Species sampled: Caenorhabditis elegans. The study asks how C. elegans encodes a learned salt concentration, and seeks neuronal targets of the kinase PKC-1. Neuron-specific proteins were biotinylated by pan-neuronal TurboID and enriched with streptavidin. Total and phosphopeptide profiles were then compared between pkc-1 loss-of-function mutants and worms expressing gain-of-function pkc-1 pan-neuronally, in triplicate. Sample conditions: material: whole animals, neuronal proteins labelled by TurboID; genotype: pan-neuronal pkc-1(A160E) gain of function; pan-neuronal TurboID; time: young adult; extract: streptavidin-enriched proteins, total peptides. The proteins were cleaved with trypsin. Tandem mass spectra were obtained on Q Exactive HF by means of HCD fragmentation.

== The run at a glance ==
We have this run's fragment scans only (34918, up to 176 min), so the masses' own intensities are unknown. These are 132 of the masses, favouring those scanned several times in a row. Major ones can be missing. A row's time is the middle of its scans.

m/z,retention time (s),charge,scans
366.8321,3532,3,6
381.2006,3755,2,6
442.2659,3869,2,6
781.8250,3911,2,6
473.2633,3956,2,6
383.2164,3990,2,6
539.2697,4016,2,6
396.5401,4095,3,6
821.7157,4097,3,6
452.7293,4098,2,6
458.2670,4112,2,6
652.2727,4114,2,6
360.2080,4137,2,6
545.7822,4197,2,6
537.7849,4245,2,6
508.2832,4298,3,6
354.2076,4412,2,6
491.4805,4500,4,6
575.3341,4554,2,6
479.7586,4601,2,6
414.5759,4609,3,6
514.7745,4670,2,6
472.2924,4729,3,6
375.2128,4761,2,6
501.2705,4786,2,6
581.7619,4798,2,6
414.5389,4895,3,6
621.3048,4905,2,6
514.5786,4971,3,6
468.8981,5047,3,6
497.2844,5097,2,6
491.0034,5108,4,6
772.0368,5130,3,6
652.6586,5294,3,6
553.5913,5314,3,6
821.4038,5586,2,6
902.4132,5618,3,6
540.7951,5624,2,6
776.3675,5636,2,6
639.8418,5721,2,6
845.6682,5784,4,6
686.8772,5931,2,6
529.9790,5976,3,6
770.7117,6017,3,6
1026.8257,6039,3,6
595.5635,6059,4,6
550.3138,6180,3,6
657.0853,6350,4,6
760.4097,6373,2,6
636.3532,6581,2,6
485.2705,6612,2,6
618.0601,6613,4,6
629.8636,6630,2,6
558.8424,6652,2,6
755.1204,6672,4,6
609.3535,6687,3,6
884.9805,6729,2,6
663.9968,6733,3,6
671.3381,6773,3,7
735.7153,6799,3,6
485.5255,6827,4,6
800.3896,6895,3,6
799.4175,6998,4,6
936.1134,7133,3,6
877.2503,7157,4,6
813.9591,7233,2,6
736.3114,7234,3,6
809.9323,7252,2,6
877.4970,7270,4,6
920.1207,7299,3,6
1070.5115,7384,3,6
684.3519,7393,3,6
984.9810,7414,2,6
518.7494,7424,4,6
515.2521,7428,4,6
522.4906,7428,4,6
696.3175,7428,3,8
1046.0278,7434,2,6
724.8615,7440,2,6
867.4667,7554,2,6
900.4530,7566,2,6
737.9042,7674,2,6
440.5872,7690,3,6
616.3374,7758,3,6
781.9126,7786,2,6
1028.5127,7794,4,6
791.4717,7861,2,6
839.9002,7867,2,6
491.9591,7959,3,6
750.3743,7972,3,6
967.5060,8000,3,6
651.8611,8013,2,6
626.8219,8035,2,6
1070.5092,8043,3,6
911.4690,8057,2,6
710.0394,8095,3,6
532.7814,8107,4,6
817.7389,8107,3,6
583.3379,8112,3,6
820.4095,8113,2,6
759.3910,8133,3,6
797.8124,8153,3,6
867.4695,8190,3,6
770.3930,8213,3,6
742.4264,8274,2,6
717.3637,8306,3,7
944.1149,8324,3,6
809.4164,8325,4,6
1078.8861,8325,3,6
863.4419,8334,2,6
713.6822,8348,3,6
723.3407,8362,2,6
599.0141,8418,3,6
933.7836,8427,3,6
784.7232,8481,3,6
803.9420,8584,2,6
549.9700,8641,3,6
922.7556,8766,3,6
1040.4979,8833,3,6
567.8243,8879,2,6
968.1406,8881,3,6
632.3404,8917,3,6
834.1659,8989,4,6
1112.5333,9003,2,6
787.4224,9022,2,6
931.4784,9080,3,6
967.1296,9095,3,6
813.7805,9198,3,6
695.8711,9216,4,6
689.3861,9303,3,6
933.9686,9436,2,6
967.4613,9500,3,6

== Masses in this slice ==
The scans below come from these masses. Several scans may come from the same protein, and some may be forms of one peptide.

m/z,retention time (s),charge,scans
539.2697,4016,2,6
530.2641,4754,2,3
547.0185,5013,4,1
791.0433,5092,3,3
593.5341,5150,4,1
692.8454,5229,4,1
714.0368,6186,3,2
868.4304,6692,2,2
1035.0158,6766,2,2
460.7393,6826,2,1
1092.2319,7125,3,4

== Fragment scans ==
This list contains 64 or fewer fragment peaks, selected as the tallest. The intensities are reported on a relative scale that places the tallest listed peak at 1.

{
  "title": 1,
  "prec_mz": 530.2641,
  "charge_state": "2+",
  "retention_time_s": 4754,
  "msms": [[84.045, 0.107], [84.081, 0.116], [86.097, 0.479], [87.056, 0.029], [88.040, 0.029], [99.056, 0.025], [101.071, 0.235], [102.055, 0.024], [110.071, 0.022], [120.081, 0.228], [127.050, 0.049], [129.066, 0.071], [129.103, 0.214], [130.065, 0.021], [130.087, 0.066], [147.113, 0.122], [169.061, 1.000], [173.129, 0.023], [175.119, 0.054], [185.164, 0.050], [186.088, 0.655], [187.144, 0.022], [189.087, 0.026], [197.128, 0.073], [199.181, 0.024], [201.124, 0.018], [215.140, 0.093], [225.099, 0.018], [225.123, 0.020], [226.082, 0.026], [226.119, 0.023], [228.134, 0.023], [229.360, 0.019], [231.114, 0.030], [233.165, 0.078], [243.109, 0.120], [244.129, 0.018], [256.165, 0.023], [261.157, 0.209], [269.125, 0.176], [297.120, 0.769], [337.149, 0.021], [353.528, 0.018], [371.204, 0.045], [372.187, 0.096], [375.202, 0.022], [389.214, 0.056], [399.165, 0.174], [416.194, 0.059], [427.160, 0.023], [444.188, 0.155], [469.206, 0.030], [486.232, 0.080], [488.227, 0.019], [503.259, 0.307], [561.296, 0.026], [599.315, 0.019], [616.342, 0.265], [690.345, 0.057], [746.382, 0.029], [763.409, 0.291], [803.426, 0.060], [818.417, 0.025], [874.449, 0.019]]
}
Rank 1: ANQ(-nh3)FLNQNK, probability 0.60; alternatively AN(-nh3)QFLNQNK, probability 0.15
The peaks do not settle the modification site.
Peaks accounted for under the best match: 84.045: immonium Q-NH3, 84.081: immonium K-NH3, 86.097: immonium L/I, 87.056: immonium N, 101.071: immonium Q, 120.081: immonium F, 129.103: y1-H2O, 130.087: y1-NH3, 147.113: y1, 169.061: b2-NH3, 186.088: b2, 226.082: internal NQ(-nh3), 228.134: internal LN, 243.109: internal NQ, 244.129: y2-NH3, 261.157: y2, 269.125: a3, 297.120: b3, 371.204: y3-H2O, 372.187: y3-NH3, 375.202: internal FLN, 389.214: y3, 416.194: a4, 427.160: b4-NH3, 444.188: b4, 486.232: y4-NH3, 503.259: y4, 599.315: y5-NH3, 616.342: y5, 746.382: y6-NH3, 763.409: y6, 874.449: y7

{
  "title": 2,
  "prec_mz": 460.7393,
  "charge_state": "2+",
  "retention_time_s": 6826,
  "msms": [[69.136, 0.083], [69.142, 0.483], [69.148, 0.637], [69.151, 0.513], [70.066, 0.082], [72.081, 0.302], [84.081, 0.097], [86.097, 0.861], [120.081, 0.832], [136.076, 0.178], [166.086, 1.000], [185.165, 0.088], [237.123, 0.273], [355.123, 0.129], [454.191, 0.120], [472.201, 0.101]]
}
Rank 1: EQDVVIAF, probability 0.80
Peaks accounted for: 72.081: immonium V, 86.097: immonium L/I, 120.081: immonium F, 166.086: y1, 237.123: y2, 355.123: b3-H2O, 454.191: b4-H2O, 472.201: b4

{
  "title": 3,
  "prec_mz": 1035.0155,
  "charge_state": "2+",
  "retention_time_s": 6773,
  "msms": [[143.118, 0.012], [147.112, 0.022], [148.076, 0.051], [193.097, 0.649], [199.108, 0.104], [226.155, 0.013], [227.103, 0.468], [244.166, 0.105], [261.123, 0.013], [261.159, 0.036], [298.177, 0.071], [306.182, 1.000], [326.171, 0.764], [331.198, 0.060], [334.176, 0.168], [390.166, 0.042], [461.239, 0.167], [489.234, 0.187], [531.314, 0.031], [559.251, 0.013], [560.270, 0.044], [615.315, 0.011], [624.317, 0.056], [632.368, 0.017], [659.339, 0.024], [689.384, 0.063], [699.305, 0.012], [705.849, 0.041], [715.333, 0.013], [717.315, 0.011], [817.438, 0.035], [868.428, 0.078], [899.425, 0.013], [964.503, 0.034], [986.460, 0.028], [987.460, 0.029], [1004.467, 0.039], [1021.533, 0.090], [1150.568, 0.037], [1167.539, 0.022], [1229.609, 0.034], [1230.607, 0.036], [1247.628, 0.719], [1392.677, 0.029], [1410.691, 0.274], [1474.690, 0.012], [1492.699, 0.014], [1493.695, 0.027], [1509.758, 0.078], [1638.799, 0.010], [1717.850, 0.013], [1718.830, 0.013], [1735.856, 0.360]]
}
Rank 1: (cam)-YLPEVYPEGFQGTSLSPK, probability 0.60
Peaks accounted for: 147.112: y1, 193.097: a1, 199.108: internal PE-CO, 226.155: y2-H2O, 227.103: internal PE, 244.166: y2, 261.123: internal YP, 298.177: internal LSP, 306.182: a2, 326.171: internal PEV, 331.198: y3, 334.176: b2, 390.166: internal YPE, 489.234: internal PEVY, 531.314: y5, 559.251: internal PEGFQ, 560.270: b4, 615.315: y12-H2O++, 624.317: y12++, 632.368: y6, 659.339: b5, 689.384: y7, 705.849: y13++, 715.333: internal PEVYPE, 817.438: y8, 868.428: y16++, 964.503: y9, 1021.533: y10, 1150.568: y11, 1229.609: y12-H2O, 1230.607: y12-NH3, 1247.628: y12, 1392.677: y13-H2O, 1410.691: y13, 1509.758: y14, 1638.799: y15, 1717.850: y16-H2O, 1718.830: y16-NH3, 1735.856: y16

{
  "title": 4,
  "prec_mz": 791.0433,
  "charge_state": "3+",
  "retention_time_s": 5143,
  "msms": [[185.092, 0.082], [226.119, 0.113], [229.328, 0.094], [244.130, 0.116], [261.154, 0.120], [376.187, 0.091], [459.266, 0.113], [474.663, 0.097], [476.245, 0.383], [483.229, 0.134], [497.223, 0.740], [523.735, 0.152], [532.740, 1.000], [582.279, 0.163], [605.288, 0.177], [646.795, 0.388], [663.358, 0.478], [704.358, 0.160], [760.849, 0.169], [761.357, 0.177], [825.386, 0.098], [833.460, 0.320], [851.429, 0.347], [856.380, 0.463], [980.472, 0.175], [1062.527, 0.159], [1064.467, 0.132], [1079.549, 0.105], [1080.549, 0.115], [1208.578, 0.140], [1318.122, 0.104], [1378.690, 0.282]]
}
Rank 1: (cam)-EGERPTEHAVEVEFVEGSANK, probability 0.45; alternatively EGE(cam)RPTEHAVEVEFVEGSANK, probability 0.05; alternatively EGERPTE(cam)HAVEVEFVEGSANK, probability 0.05; alternatively E(cam)GERPTEHAVEVEFVEGSANK, probability 0.05
The peaks do not settle the modification site.
Peaks accounted for under the best match: 244.130: y2-NH3, 261.154: y2, 376.187: internal VEF, 476.245: y5, 497.223: b8++, 523.735: b9-H2O++, 532.740: b9++, 582.279: b10++, 605.288: y6, 646.795: b11++, 704.358: y7, 760.849: b13++, 761.357: b13++ isotope, 825.386: b14-H2O++, 851.429: y8, 856.380: b7, 980.472: y9, 1062.527: y10-NH3, 1064.467: b9, 1079.549: y10, 1080.549: y10 isotope, 1208.578: y11, 1378.690: y13

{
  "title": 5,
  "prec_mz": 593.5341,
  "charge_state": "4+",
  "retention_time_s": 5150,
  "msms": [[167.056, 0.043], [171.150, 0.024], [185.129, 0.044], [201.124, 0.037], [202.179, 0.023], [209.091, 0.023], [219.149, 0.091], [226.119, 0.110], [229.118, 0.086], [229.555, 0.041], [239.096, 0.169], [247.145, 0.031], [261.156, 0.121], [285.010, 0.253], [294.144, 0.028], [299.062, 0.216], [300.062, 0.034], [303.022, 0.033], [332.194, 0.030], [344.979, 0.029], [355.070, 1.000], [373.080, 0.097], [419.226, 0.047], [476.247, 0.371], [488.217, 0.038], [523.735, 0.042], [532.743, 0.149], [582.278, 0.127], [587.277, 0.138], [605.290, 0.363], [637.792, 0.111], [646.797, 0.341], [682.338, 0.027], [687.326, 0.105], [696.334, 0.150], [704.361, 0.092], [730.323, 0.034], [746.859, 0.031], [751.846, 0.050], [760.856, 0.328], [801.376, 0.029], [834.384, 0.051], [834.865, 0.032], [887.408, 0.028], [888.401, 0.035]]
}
Rank 1: EGERPTEH(cam)AVEVEFVEGSANK, probability 0.25; alternatively (cam)-EGERPTEHAVEVEFVEGSANK, probability 0.25; alternatively EGERPTE(cam)HAVEVEFVEGSANK, probability 0.05; alternatively EGE(cam)RPTEHAVEVEFVEGSANK, probability 0.05
The peaks do not settle the modification site.
Peaks accounted for under the best match: 201.124: internal VE-CO, 219.149: internal FV-CO, 229.118: internal VE, 247.145: internal FV, 261.156: y2, 294.144: y6-H2O++, 332.194: y3, 419.226: y4, 476.247: y5, 488.217: b8-H2O++, 523.735: b9-H2O++, 532.743: b9++, 582.278: b10++, 587.277: y6-H2O, 605.290: y6, 637.792: b11-H2O++, 646.797: b11++, 687.326: y7-NH3, 696.334: b12++, 704.361: y7, 751.846: b13-H2O++, 760.856: b13++, 834.384: b14++

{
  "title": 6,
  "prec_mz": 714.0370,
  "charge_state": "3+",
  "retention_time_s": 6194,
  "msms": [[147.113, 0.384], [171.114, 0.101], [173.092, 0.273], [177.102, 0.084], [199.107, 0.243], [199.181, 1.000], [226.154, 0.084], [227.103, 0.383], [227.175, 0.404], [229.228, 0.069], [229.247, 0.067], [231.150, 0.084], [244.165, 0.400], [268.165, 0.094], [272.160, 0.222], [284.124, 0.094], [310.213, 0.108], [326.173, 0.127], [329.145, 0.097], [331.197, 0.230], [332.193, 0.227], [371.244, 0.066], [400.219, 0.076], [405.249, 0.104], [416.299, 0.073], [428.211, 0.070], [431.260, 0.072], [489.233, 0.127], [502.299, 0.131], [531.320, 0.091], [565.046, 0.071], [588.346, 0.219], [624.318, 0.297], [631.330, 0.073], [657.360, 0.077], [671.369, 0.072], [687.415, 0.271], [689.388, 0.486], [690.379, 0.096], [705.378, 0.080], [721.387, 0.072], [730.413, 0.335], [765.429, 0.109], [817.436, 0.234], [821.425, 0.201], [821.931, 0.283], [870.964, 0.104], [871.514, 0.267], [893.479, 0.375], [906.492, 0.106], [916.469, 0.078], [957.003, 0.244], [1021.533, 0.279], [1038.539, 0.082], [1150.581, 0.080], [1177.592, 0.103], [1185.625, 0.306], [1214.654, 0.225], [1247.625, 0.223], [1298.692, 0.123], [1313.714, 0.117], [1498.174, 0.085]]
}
Rank 1: KYLPEVYPEGFQGTSLSPK, probability 0.99
Peaks accounted for: 147.113: y1, 226.154: y2-H2O, 244.165: y2, 284.124: internal PEG, 326.173: internal PEV, 331.197: y3, 400.219: y8-H2O++, 405.249: b3, 489.233: internal PEVY, 502.299: b4, 531.320: y5, 624.318: y12++, 671.369: y7-H2O, 689.388: y7, 730.413: b6, 817.436: y8, 893.479: b7, 916.469: y17-NH3++, 1021.533: y10, 1150.581: y11, 1247.625: y12

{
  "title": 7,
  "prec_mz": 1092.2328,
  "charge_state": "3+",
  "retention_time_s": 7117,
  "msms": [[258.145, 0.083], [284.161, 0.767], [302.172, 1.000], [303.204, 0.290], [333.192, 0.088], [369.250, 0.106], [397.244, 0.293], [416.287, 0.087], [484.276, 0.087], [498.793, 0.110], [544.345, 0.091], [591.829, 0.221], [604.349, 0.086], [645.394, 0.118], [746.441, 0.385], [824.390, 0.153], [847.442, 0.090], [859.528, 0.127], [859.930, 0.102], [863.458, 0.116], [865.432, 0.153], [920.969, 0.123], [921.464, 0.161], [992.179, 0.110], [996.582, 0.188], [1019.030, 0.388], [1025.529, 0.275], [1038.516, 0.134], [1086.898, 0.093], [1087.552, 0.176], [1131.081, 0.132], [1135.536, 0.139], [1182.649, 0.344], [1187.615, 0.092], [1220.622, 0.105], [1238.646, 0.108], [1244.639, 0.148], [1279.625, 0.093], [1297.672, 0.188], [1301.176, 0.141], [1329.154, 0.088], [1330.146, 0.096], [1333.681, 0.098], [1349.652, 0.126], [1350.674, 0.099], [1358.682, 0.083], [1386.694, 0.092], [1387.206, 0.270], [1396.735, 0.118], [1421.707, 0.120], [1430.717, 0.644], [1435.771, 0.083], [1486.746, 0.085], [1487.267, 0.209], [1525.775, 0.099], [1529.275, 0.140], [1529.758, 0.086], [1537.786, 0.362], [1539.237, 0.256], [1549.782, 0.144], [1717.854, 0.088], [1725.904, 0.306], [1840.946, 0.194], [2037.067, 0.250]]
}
Rank 1: TVTISGDLNLSHPVN(deam)SIEVDGEHITTQIVGK, probability 0.99
Peaks accounted for: 258.145: internal ISG, 284.161: b3-H2O, 302.172: b3, 303.204: y3, 397.244: b4-H2O, 416.287: y4, 484.276: b5-H2O, 498.793: y9++, 544.345: y5, 591.829: y11++, 645.394: y6, 746.441: y7, 859.528: y8, 863.458: y16++, 920.969: y17++, 921.464: y17++ isotope, 996.582: y9, 1019.030: y19++, 1025.529: y29+++, 1038.516: b20-NH3++, 1087.552: y20++, 1131.081: y21++, 1182.649: y11, 1187.615: y22++, 1220.622: b12-H2O, 1238.646: b12, 1244.639: y23++, 1297.672: y12, 1301.176: y24++, 1358.682: y25++, 1387.206: y26++, 1396.735: y13, 1421.707: b27-NH3++, 1430.717: y27++, 1486.746: b28++, 1487.267: y28++, 1525.775: y14, 1529.275: y29-NH3++, 1537.786: y29++, 1549.782: b15, 1725.904: y16, 1840.946: y17, 2037.067: y19

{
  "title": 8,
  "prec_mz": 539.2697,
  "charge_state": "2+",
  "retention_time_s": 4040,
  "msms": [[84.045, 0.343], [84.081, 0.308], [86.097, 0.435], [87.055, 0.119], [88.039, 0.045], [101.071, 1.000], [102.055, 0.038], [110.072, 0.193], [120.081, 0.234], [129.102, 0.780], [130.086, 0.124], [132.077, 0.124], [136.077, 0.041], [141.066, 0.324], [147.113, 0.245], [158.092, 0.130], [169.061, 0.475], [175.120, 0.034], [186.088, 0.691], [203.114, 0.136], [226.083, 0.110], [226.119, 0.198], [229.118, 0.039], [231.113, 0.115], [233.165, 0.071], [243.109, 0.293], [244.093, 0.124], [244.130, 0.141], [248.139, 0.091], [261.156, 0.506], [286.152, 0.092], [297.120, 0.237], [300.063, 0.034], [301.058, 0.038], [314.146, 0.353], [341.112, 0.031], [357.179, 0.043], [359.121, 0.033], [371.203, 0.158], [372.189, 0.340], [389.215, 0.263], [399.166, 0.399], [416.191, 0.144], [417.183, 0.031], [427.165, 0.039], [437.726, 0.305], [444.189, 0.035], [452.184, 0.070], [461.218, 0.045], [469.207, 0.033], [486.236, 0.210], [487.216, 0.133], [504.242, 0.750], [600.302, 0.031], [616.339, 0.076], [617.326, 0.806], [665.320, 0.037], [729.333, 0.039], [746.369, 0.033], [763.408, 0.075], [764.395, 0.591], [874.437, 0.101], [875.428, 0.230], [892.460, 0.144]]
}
Rank 1: ANQFLN(deam)QNK, probability 0.99
Peaks accounted for: 84.045: immonium Q-NH3, 84.081: immonium K-NH3, 86.097: immonium L/I, 87.055: immonium N, 101.071: immonium Q, 120.081: immonium F, 129.102: y1-H2O, 130.086: y1-NH3, 147.113: y1, 158.092: a2, 169.061: b2-NH3, 186.088: b2, 229.118: internal LN(deam), 243.109: internal NQ, 244.093: internal N(deam)Q, 244.130: y2-NH3, 261.156: y2, 286.152: a3, 297.120: b3-NH3, 314.146: b3, 357.179: internal LN(deam)Q, 371.203: y3-H2O, 372.189: y3-NH3, 389.215: y3, 444.189: b4-NH3, 461.218: b4, 487.216: y4-NH3, 504.242: y4, 600.302: y5-NH3, 617.326: y5, 764.395: y6, 875.428: y7-NH3, 892.460: y7

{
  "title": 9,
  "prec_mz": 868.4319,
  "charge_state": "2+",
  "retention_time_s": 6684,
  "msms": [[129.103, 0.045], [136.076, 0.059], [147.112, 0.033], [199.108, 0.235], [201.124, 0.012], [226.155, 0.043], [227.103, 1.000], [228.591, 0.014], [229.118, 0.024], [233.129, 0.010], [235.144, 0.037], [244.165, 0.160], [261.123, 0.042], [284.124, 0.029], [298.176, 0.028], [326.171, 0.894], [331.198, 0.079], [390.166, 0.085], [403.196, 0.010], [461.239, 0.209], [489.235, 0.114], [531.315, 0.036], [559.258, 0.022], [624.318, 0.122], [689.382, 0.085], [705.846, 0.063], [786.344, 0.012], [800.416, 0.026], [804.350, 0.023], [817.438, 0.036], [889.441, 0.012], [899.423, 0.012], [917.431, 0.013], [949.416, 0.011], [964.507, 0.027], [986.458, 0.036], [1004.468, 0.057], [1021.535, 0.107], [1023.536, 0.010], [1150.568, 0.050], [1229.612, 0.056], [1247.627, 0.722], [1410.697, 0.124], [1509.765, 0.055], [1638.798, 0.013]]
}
Relative to scan 6, the neutral mass is about 404.24 Da lighter. Shared peaks include scan 6's y3, y5, y7, y8, y10, y11, y12 and y12++. Moved by the same mass: scan 6's b6 to 326.171 (b3 here), b7 to 489.235 (b4 here).
Rank 1: PEVYPEGFQGTSLSPK, probability 0.99
Peaks accounted for: 129.103: y1-H2O, 136.076: immonium Y, 147.112: y1, 199.108: a2, 201.124: internal SL, 226.155: y2-H2O, 227.103: b2, 229.118: internal EV, 233.129: internal YP-CO, 244.165: y2, 261.123: internal YP, 284.124: internal PEG, 298.176: a3, 326.171: b3, 331.198: y3, 390.166: internal YPE, 461.239: a4, 489.235: b4, 531.315: y5, 624.318: y12++, 689.382: y7, 705.846: y13++, 800.416: y8-NH3, 817.438: y8, 964.507: y9, 1021.535: y10, 1150.568: y11, 1229.612: y12-H2O, 1247.627: y12, 1410.697: y13, 1509.765: y14, 1638.798: y15

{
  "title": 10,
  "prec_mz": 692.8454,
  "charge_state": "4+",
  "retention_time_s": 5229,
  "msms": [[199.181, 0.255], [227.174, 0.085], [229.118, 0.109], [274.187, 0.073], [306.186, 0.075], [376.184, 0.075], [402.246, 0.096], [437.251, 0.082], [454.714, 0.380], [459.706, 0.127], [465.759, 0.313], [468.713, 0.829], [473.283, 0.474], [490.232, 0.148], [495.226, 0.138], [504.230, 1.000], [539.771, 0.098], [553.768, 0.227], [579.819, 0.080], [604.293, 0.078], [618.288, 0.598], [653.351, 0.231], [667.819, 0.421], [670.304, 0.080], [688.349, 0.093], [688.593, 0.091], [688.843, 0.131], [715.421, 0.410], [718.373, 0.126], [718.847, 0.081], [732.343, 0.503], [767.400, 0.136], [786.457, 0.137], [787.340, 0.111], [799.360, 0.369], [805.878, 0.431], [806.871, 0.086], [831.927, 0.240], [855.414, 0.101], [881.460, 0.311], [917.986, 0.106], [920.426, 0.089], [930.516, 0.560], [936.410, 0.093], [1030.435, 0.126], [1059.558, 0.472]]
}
Rank 1: EGERPTEHAVEVEFVEGSANKAQVR, probability 0.99
Peaks accounted for: 229.118: internal VE, 274.187: y2, 402.246: y3, 437.251: y8++, 459.706: b8-H2O++, 465.759: y9++, 468.713: b8++, 473.283: y4, 495.226: b9-H2O++, 504.230: b9++, 553.768: b10++, 579.819: y11++, 618.288: b11++, 653.351: y12++, 667.819: b12++, 688.349: parent-H2O++++, 688.593: parent-NH3++++, 688.843: parent-NH3++++ isotope, 715.421: y6, 732.343: b13++, 767.400: y14++, 786.457: y7, 799.360: b7, 805.878: b14++, 831.927: y15++, 855.414: b15++, 881.460: y16++, 930.516: y9, 936.410: b8, 1059.558: y10

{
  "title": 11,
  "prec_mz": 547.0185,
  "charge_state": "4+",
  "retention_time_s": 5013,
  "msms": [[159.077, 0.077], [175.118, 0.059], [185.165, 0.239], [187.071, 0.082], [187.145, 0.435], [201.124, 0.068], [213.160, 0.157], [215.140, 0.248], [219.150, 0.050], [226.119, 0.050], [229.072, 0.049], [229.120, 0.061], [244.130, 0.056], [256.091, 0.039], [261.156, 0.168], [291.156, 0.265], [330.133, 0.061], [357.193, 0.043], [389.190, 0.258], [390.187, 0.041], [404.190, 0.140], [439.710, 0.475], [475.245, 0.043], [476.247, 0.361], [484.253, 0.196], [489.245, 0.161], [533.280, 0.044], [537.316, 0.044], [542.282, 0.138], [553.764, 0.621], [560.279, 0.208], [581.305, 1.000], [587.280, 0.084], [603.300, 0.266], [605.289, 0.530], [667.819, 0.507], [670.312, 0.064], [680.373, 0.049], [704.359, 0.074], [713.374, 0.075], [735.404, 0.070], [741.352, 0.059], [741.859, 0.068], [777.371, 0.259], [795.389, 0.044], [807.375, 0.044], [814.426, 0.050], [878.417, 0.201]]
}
Rank 1: GERPTEHAVEVEFVEGSANK, probability 0.99
Peaks accounted for: 159.077: a2, 187.071: b2, 201.124: internal VE-CO, 229.120: internal VE, 244.130: y2-NH3, 261.156: y2, 404.190: b7++, 439.710: b8++, 476.247: y5, 484.253: internal ERPT, 489.245: b9++, 553.764: b10++, 587.280: y6-H2O, 603.300: b11++, 605.289: y6, 667.819: b12++, 670.312: b6, 704.359: y7, 741.352: b13++, 741.859: b13++ isotope, 807.375: b7, 878.417: b8

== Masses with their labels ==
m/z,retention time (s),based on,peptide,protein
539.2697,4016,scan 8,ANQFLN(deam)QNK,pcca-1
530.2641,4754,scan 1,ANQ(-nh3)FLNQNK (uncertain),"pcca-1, if the peptide is right"
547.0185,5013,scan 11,GERPTEHAVEVEFVEGSANK,pcca-1
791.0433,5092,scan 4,(cam)-EGERPTEHAVEVEFVEGSANK (only a guess),"pcca-1, if the peptide is right"
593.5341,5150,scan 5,EGERPTEH(cam)AVEVEFVEGSANK (only a guess),"pcca-1, if the peptide is right"
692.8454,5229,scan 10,EGERPTEHAVEVEFVEGSANKAQVR,pcca-1
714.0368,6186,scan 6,KYLPEVYPEGFQGTSLSPK,pcca-1
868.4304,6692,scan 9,PEVYPEGFQGTSLSPK,pcca-1
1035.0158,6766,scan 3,(cam)-YLPEVYPEGFQGTSLSPK (uncertain),"pcca-1, if the peptide is right"
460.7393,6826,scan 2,EQDVVIAF (uncertain),"pcca-1, if the peptide is right"
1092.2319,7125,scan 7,TVTISGDLNLSHPVN(deam)SIEVDGEHITTQIVGK,pcca-1

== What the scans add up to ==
- Scans 6, 7, 8, 9, 10 and 11: 6 peptides of Propionyl-CoA carboxylase alpha chain, mitochondrial (pcca-1, Q19842). These scans cover residues 488-506, 526-534, 557-581 and 586-616 of its 724 residues. Scans 1, 2, 3, 4 and 5 may belong here too.